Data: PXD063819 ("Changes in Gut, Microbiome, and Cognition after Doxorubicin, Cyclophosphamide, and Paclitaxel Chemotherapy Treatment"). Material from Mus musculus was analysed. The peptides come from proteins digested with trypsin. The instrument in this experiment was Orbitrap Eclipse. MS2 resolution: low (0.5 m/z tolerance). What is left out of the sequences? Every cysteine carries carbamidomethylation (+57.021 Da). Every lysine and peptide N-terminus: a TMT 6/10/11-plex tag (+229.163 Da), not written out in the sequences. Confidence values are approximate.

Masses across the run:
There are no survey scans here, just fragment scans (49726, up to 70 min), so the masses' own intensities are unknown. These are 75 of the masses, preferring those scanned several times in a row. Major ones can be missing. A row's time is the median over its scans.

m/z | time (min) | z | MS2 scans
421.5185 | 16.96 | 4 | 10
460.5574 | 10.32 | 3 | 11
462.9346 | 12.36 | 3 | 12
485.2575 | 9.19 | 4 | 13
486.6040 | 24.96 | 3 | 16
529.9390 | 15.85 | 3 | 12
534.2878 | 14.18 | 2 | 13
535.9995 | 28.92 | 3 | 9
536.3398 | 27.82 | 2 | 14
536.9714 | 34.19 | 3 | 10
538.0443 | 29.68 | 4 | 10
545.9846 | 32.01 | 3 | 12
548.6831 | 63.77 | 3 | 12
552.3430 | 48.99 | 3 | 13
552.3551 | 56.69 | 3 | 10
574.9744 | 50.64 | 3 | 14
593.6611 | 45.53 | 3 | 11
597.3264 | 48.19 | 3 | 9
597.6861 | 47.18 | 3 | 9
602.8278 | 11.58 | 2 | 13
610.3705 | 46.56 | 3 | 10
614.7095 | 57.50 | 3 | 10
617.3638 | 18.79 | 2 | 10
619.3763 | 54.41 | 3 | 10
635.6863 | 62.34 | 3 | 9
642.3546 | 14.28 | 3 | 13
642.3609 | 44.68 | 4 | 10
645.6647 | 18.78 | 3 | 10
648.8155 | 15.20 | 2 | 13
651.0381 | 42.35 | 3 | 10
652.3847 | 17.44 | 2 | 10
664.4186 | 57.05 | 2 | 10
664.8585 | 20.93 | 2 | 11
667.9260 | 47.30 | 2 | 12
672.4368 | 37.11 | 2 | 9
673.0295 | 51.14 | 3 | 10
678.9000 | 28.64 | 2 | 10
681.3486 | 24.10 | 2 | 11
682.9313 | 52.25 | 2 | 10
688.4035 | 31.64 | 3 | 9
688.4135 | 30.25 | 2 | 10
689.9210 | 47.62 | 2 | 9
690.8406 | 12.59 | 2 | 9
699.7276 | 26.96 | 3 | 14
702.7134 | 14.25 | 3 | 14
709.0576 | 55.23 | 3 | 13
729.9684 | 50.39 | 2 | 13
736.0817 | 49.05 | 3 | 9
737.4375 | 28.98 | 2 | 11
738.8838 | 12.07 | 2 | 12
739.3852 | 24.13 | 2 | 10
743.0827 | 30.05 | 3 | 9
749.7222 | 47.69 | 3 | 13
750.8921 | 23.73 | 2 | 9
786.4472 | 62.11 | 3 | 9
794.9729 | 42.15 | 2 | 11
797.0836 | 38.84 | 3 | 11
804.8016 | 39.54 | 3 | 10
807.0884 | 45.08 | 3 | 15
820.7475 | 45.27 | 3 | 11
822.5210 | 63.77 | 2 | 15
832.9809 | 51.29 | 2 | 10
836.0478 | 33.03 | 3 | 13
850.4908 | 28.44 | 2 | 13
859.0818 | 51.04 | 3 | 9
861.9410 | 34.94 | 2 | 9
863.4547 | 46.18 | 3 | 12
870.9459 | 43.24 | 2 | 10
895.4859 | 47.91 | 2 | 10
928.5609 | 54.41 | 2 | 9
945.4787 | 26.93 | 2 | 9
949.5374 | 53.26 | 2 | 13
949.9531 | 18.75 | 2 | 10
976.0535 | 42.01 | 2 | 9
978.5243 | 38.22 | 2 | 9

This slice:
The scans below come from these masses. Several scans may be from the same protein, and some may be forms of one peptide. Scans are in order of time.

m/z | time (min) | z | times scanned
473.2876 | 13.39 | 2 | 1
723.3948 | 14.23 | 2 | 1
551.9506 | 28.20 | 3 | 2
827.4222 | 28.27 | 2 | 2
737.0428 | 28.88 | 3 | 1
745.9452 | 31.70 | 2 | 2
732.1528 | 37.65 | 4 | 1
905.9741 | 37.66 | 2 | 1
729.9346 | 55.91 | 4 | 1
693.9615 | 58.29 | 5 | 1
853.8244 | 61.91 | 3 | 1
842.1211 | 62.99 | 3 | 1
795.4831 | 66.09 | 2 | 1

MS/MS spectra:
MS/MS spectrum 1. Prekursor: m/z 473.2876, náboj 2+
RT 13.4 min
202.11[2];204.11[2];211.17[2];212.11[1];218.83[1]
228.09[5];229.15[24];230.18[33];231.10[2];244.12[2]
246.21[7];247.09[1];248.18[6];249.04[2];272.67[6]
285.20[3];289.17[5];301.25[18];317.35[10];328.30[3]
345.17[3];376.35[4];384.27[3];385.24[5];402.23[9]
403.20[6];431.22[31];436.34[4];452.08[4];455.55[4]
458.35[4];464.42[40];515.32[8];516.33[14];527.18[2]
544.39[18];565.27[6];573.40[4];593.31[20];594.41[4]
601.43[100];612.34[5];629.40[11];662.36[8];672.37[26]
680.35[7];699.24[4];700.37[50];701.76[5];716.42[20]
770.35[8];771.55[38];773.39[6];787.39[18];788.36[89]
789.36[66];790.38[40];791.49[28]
Candidate: SNLGVAR - almost certain
Protein: EMILIN-1 (Emilin1, Q99K41)
Assignments: y2 246.21, y3 345.17, y4 402.23, y5 515.32, y6 629.40, b1 317.35, b2 431.22, b3 544.39, b4 601.43, b5 700.37, b6 771.55, y2-18 228.09, y2-17 229.15, y3-17 328.30, y4-18 384.27, y4-17 385.24, y6-17 612.34, a1 289.17, a3 516.33, a4 573.40, precursor-18^2+ 464.42

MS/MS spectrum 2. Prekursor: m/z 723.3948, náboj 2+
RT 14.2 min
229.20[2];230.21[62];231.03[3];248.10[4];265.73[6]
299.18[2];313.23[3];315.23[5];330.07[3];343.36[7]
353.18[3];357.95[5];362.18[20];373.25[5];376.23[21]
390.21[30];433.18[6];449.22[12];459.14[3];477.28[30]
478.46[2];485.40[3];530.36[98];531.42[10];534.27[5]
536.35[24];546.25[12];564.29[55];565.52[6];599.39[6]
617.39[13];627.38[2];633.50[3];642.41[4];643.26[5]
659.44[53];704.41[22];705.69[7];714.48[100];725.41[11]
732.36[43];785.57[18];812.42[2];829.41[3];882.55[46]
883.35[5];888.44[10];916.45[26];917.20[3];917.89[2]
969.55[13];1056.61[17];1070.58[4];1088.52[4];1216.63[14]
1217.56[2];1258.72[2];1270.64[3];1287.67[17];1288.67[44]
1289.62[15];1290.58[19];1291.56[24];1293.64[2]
Candidate: CSSPAPSPGK - almost certain
Protein: Actin-histidine N-methyltransferase (Setd3, Q91WC0)
Assignments: y1 376.23, y3 530.36, y4 617.39, y5^2+ 357.95, y6 785.57, y7 882.55, y8 969.55, y8^2+ 485.40, y9 1056.61, b1 390.21, b2 477.28, b3 564.29, b5 732.36, b6 829.41, b7 916.45, b9 1070.58, y4-18 599.39, b2-18 459.14, b3-18 546.25, b4-18 643.26, b6-17 812.42, a1 362.18, a2 449.22, a3 536.35, a5 704.41, a7 888.44, b2 isotope 478.46, y3 isotope 531.42, y7 isotope 883.35

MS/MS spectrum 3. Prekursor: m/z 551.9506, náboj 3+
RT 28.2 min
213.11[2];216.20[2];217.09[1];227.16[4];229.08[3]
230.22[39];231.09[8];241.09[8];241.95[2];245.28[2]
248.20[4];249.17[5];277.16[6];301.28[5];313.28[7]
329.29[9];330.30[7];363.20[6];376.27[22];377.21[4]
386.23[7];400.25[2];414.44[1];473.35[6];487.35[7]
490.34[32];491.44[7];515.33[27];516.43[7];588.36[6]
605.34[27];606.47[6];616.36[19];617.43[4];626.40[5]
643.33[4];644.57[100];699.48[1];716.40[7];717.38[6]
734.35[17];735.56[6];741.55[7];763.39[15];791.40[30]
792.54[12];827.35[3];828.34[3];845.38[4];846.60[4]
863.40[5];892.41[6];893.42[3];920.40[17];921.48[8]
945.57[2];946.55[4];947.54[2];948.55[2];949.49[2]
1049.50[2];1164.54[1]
Candidate: VGEEFEEDNK - almost certain
Protein: Retinoid-binding protein 7 (Rbp7, Q9EPC5)
Assignments: y1 376.27, y2 490.34, y3 605.34, y4 734.35, y5 863.40, b1 329.29, b2 386.23, b3 515.33, b5 791.40, b6 920.40, b7 1049.50, b8 1164.54, y2-17 473.35, y3-17 588.36, y4-18 716.40, y5-18 845.38, a1 301.28, a3 487.35, a4 616.36, a5 763.39, y1 isotope 377.21, y2 isotope 491.44, y3 isotope 606.47, b5 isotope 792.54, b6 isotope 921.48

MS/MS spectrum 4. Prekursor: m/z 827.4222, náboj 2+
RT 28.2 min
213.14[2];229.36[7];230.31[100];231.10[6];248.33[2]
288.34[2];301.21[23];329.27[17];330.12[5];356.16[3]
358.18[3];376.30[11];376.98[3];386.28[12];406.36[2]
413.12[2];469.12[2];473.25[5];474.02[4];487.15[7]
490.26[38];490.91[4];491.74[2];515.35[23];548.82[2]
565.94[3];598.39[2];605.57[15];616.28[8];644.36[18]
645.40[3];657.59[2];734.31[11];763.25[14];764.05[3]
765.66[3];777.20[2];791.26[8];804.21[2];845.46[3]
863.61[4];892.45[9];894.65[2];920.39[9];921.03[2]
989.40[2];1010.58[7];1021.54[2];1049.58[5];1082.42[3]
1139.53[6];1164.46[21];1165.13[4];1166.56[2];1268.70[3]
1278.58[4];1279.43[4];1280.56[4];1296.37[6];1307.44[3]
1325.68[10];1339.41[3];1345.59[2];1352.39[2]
Same neutral mass as scan 3, in a different charge state and at about the same time. Shared peaks include scan 3's b6, b7, b8, y1, y2, y3, y4 and y5.
Candidate: VGEEFEEDNK - almost certain
Protein: Retinoid-binding protein 7 (Rbp7, Q9EPC5)
Assignments: y1 376.30, y2 490.26, y3 605.57, y4 734.31, y5 863.61, y6 1010.58, y7 1139.53, y8 1268.70, y9 1325.68, b1 329.27, b2 386.28, b3 515.35, b4 644.36, b5 791.26, b6 920.39, b7 1049.58, b8 1164.46, b9 1278.58, y2-17 473.25, y5-18 845.46, a1 301.21, a4 616.28, a6 892.45, a7 1021.54, b4 isotope 645.40, b9 isotope 1279.43

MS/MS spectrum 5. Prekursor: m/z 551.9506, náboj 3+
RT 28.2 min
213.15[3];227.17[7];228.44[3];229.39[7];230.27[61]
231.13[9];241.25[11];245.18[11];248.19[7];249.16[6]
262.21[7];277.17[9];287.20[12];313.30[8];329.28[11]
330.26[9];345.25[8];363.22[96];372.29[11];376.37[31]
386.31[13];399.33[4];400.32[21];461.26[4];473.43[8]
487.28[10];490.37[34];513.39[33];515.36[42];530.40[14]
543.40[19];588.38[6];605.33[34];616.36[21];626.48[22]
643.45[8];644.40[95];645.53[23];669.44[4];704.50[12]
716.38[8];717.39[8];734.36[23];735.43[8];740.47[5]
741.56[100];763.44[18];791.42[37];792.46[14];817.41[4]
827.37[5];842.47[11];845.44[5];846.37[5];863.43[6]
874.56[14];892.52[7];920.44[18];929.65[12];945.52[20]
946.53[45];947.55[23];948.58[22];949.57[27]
Same precursor as scan 3 and at about the same time. Shared peaks include scan 3's b3, b5, b6, y1, y2, y3, y4 and y5.
Candidate: VGEEFEEDNK - almost certain
Protein: Retinoid-binding protein 7 (Rbp7, Q9EPC5)
Assignments: y1 376.37, y2 490.37, y3 605.33, y4 734.36, y5 863.43, b1 329.28, b2 386.31, b3 515.36, b4 644.40, b5 791.42, b6 920.44, y3-17 588.38, y4-18 716.38, y5-18 845.44, a3 487.28, a4 616.36, b4 isotope 645.53, y4 isotope 735.43, b5 isotope 792.46

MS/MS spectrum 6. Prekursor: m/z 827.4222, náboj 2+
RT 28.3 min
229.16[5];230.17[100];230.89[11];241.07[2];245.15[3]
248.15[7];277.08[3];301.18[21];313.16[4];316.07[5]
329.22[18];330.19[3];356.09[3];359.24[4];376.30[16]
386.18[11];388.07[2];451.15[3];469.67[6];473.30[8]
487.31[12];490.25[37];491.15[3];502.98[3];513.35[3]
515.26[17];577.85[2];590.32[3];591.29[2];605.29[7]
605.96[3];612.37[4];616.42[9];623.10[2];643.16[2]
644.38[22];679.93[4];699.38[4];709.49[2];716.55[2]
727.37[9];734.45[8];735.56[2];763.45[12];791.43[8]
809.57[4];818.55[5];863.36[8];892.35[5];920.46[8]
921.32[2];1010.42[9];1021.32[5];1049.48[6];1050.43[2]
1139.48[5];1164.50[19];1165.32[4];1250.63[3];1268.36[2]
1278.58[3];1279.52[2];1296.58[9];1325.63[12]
The same precursor as scan 4 and at about the same time. Recurring here: scan 4's y1, y2, y3, y4, y5, y6, y7 and y9.
Candidate: VGEEFEEDNK - almost certain
Protein: Retinoid-binding protein 7 (Rbp7, Q9EPC5)
Assignments: y1 376.30, y2 490.25, y3 605.29, y4 734.45, y5 863.36, y6 1010.42, y7 1139.48, y9 1325.63, b1 329.22, b2 386.18, b3 515.26, b4 644.38, b5 791.43, b6 920.46, b7 1049.48, b8 1164.50, b9 1278.58, y1-17 359.24, y2-17 473.30, a1 301.18, a3 487.31, a4 616.42, a5 763.45, precursor-18^2+ 818.55, y2 isotope 491.15, y4 isotope 735.56, b6 isotope 921.32, b7 isotope 1050.43, b8 isotope 1165.32, b9 isotope 1279.52

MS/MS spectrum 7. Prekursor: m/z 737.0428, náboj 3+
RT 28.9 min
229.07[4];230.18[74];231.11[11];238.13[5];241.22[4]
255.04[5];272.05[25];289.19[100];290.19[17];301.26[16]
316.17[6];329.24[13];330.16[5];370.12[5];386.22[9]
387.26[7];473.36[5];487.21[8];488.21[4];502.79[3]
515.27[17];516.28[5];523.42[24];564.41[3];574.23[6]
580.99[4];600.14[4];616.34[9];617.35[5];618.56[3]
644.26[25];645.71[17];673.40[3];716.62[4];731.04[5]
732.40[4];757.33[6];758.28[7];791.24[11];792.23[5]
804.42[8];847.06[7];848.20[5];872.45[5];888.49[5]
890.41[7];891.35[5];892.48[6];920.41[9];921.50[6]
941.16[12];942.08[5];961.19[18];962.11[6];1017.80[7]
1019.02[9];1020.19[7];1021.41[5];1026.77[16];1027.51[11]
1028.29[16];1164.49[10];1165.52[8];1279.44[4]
Against scan 3, this peptide measures about 555.28 Da heavier. The peaks in common include scan 3's b1, b2, b3, b5, b6 and b8.
Candidate: VGEEFEEDNKGLDNR - almost certain
Protein: Retinoid-binding protein 7 (Rbp7, Q9EPC5)
Assignments: y2 289.19, y5 574.23, y7^2+ 523.42, y8^2+ 580.99, y9^2+ 645.71, y14^2+ 941.16, b1 329.24, b2 386.22, b3 515.27, b4 644.26, b5 791.24, b6 920.41, b8 1164.49, b11^2+ 847.06, b13^2+ 961.19, y2-17 272.05, y7-18 1027.51, a1 301.26, a3 487.21, a4 616.34, b5 isotope 792.23, b6 isotope 921.50, b8 isotope 1165.52

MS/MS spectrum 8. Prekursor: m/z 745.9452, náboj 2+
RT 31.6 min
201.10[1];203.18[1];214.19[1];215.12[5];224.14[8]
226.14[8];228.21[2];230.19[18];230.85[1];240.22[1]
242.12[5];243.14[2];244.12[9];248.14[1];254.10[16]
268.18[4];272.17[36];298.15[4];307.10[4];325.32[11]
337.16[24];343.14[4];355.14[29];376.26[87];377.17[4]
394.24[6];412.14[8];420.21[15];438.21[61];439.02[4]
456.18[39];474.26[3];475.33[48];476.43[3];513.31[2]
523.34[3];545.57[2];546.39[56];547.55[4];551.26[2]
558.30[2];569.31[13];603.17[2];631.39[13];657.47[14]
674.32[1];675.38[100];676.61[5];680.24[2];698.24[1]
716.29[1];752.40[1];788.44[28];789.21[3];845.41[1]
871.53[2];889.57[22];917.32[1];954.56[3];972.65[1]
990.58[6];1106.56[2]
Candidate: MSVQLGNVGK - about even
Protein: Asporin (Aspn, Q99MQ4), if the peptide is right
Assignments: y1 376.26, b4 675.38, b5 788.44, b4-18 657.47, a2 420.21, y1 isotope 377.17

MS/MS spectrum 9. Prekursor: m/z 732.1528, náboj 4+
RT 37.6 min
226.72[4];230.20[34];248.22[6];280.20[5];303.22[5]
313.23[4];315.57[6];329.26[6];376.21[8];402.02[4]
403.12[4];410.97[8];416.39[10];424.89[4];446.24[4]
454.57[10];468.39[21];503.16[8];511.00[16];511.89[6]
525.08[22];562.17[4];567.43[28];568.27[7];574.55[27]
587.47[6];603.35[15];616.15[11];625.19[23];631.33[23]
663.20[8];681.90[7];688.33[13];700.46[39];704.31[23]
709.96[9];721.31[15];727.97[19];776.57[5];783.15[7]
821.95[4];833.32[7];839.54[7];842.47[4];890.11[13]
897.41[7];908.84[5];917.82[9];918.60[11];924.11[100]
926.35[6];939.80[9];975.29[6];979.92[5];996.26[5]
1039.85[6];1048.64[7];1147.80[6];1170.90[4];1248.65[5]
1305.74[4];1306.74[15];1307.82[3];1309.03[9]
Candidate: KCTSLVTWENDKLTCVQR - almost certain
Protein: Retinoid-binding protein 7 (Rbp7, Q9EPC5)
Assignments: y2 303.22, y4 562.17, y5 663.20, y6 776.57, y7^2+ 567.43, y9^2+ 681.90, y12^2+ 890.11, y13^2+ 939.80, y14^2+ 996.26, y15^2+ 1039.85, b1 587.47, b3^2+ 424.89, b4^2+ 468.39, b5 1048.64, b5^2+ 525.08, b6 1147.80, b6^2+ 574.55, b4-17 918.60, b7^2+ or y8^2+ 625.19, precursor-18^4+ 727.97

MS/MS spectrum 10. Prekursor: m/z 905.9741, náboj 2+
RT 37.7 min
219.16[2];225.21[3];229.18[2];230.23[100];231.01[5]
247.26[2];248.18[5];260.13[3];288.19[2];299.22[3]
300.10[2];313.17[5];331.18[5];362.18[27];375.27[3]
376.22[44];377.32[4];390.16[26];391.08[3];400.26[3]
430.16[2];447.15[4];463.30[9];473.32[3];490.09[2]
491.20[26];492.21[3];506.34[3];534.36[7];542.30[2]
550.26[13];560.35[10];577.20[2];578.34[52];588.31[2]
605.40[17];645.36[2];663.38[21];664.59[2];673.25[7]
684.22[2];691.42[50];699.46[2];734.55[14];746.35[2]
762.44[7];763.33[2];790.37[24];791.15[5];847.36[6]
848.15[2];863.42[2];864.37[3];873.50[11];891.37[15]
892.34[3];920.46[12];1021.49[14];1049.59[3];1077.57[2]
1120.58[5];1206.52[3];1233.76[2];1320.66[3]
Candidate: CTSLVTWENDK - almost certain
Protein: Retinoid-binding protein 7 (Rbp7, Q9EPC5)
Assignments: y1 376.22, y3 605.40, y4 734.55, y5 920.46, y6 1021.49, y7 1120.58, y8 1233.76, b1 390.16, b3 578.34, b4 691.42, b5 790.37, b6 891.37, b7 1077.57, b8 1206.52, y3-17 588.31, b3-18 560.35, b4-18 673.25, b6-18 873.50, a1 362.18, a2 463.30, a3 550.26, a4 663.38, a5 762.44, a6 863.42, a7 1049.59, b2 or y2 491.20, y1 isotope 377.32, b1 isotope 391.08, b6 isotope 892.34

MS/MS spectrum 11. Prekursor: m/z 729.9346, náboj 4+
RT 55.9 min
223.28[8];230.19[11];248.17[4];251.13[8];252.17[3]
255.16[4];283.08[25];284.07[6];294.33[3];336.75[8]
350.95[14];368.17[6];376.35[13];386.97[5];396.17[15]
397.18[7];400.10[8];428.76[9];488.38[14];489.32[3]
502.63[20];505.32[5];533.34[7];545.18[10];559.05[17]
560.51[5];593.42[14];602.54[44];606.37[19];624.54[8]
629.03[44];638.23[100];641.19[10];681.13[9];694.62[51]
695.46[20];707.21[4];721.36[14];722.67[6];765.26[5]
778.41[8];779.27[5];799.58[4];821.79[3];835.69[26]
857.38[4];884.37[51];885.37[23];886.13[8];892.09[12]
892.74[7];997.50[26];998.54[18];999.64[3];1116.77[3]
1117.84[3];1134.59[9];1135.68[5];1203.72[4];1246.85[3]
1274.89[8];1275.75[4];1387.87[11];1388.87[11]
Candidate: KLVGFISAIPANIHIYDTEK - almost certain
Protein: Glycylpeptide N-tetradecanoyltransferase 1 (Nmt1, O70310)
Assignments: y1 376.35, y2 505.32, y3 606.37, y4 721.36, y5 884.37, y6 997.50, y7 1134.59, y8^2+ 624.54, y12^2+ 821.79, y13^2+ 857.38, b1^2+ 294.33, b2^2+ 350.95, b3 799.58, b4^2+ 428.76, b5^2+ 502.63, b6 1116.77, b6^2+ 559.05, b7 1203.72, b7^2+ 602.54, b8 1274.89, b8^2+ 638.23, b9 1387.87, b9^2+ 694.62, b11^2+ 778.41, b12^2+ 835.69, b8-18^2+ 629.03, a8 1246.85, b13^2+ or y14-18^2+ 892.09, y5 isotope 885.37, y6 isotope 998.54, y7 isotope 1135.68, b8 isotope 1275.75, b9 isotope 1388.87

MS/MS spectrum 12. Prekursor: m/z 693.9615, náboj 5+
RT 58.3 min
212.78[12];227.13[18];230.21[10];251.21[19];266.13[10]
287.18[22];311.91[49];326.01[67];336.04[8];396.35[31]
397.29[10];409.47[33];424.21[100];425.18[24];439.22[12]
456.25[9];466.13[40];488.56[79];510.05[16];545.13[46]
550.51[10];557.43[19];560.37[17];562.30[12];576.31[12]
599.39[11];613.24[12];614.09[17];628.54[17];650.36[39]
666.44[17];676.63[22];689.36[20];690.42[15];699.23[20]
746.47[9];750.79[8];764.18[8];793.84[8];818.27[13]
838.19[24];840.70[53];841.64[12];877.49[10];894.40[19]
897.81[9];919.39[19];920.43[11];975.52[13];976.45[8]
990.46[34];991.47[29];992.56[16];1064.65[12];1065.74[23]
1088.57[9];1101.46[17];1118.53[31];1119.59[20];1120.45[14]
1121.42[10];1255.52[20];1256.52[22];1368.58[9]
Candidate: GHPEPLDLHLGMFLPTLLHQATEEQQER - almost certain
Protein: Acyl-coenzyme A oxidase (Q8C168)
Assignments: y4 560.37, y5 689.36, y6 818.27, y7 919.39, y8 990.46, y9 1118.53, y10 1255.52, y11 1368.58, y14^2+ 840.70, y18^2+ 1064.65, b1 287.18, b2 424.21, b2^2+ 212.78, b4 650.36, b4^2+ 326.01, b7 975.52, b7^2+ 488.56, b8 1088.57, b8^2+ 545.13, b9^2+ 613.24, b12^2+ 764.18, y5-18^2+ 336.04, y9-17 1101.46, a2 396.35, b2 isotope 425.18, y7 isotope 920.43, b7 isotope 976.45, y9 isotope 1119.59

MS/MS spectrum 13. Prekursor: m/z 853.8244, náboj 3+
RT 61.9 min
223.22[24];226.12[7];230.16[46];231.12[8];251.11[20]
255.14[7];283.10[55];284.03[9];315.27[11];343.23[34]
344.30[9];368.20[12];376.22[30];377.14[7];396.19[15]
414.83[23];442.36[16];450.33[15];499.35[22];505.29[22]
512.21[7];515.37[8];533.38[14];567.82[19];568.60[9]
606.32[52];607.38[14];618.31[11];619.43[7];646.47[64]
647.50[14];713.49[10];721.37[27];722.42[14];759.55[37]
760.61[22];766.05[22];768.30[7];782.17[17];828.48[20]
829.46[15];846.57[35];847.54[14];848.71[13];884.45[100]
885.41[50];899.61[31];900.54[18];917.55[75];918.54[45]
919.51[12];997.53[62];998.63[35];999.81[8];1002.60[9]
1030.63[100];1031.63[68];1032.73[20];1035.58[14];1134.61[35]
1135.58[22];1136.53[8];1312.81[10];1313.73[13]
Against scan 11, the neutral mass is about 357.26 Da lighter. Shared peaks include scan 11's y1, y2, y3, y4, y5, y6 and y7. Moved by the same mass: scan 11's b3 to 442.36 (b2 here), b6 to 759.55 (b5 here), b7 to 846.57 (b6 here), b8 to 917.55 (b7 here), b9 to 1030.63 (b8 here).
Candidate: LVGFISAIPANIHIYDTEK - almost certain
Protein: Glycylpeptide N-tetradecanoyltransferase 1 (Nmt1, O70310)
Assignments: y1 376.22, y2 505.29, y3 606.32, y4 721.37, y5 884.45, y6 997.53, y7 1134.61, y7^2+ 567.82, b1 343.23, b2 442.36, b3 499.35, b4 646.47, b5 759.55, b6 846.57, b7 917.55, b8 1030.63, b11 1312.81, b12^2+ 713.49, b13^2+ 782.17, b6-18 828.48, a1 315.27, a8 1002.60, y1 isotope 377.14, y3 isotope 607.38, b4 isotope 647.50, y4 isotope 722.42, b5 isotope 760.61, b6 isotope 847.54, y5 isotope 885.41, b7 isotope 918.54, y6 isotope 998.63, b8 isotope 1031.63, y7 isotope 1135.58

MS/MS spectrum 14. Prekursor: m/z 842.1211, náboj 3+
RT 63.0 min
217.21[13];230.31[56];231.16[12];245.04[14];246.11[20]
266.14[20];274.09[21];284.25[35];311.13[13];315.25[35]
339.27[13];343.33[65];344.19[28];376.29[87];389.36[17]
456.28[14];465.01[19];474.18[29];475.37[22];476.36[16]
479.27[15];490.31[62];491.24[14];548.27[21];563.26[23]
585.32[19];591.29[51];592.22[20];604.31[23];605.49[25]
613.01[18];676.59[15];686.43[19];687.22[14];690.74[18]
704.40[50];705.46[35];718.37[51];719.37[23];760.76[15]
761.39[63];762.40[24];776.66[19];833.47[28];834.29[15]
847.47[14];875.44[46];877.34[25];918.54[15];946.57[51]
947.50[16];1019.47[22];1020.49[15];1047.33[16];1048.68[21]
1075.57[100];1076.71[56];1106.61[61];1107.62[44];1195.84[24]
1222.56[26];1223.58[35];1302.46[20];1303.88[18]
Candidate: IFTLGNAEFPVSWDNEVK - almost certain
Protein: Actin-histidine N-methyltransferase (Setd3, Q91WC0)
Assignments: y1 376.29, y2 475.37, y3 604.31, y4 718.37, y5 833.47, y6 1019.47, y7 1106.61, b1 343.33, b2 490.31, b3 591.29, b4 704.40, b5 761.39, b6 875.44, b7 946.57, b8 1075.57, b9 1222.56, b4-18 686.43, a1 315.25, a3 563.26, a6 847.47, a7 918.54, b2 isotope 491.24, b3 isotope 592.22, y4 isotope 719.37, b5 isotope 762.40, y5 isotope 834.29, b7 isotope 947.50, y6 isotope 1020.49, b8 isotope 1076.71, y7 isotope 1107.62

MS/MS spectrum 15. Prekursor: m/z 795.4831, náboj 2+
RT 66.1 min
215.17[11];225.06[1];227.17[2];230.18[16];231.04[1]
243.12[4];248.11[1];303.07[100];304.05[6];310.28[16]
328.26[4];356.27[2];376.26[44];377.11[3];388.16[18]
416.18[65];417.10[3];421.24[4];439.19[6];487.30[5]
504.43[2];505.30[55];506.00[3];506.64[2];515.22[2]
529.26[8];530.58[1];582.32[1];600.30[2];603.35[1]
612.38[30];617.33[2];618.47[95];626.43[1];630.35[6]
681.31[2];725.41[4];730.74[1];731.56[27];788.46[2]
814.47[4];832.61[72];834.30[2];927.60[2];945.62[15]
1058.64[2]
Candidate: EAISDSLLRK - more likely than not
Protein: ATP-dependent RNA helicase DHX33 (Dhx33, Q80VY9), if the peptide is right
Assignments: y1 376.26, b4 630.35, b6 832.61, b7 945.62, b8 1058.64, b4-18 612.38, b6-18 814.47, b7-18 927.60, y1 isotope 377.11

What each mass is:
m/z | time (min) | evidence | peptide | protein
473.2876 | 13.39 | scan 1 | SNLGVAR | Emilin1
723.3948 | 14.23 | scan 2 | CSSPAPSPGK | Setd3
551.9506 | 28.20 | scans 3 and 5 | VGEEFEEDNK | Rbp7
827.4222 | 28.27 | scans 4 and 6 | VGEEFEEDNK | Rbp7
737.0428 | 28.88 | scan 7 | VGEEFEEDNKGLDNR | Rbp7
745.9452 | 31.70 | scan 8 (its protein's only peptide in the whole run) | MSVQLGNVGK (only a guess) | Aspn, if the peptide is right (rests on one peptide)
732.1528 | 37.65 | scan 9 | KCTSLVTWENDKLTCVQR | Rbp7
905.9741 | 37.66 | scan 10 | CTSLVTWENDK | Rbp7
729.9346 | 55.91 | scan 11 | KLVGFISAIPANIHIYDTEK | Nmt1
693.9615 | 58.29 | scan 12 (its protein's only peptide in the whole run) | GHPEPLDLHLGMFLPTLLHQATEEQQER | Acyl-coenzyme A oxidase (Q8C168) (rests on one peptide)
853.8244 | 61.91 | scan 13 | LVGFISAIPANIHIYDTEK | Nmt1
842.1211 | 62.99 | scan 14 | IFTLGNAEFPVSWDNEVK | Setd3
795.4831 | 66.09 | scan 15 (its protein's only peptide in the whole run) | EAISDSLLRK (uncertain) | Dhx33, if the peptide is right (rests on one peptide)

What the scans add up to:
- Scans 2 and 14: 2 peptides of Actin-histidine N-methyltransferase (Setd3, Q91WC0). These scans cover residues 36-45 and 408-425 of its 594 residues.
- Scans 3, 4, 5, 6, 7, 9 and 10: 4 peptides of Retinoid-binding protein 7 (Rbp7, Q9EPC5). These scans cover residues 67-99 of its 134 residues.
- Scans 11 and 13: 2 peptides of Glycylpeptide N-tetradecanoyltransferase 1 (Nmt1, O70310). These scans cover residues 221-240 of its 496 residues.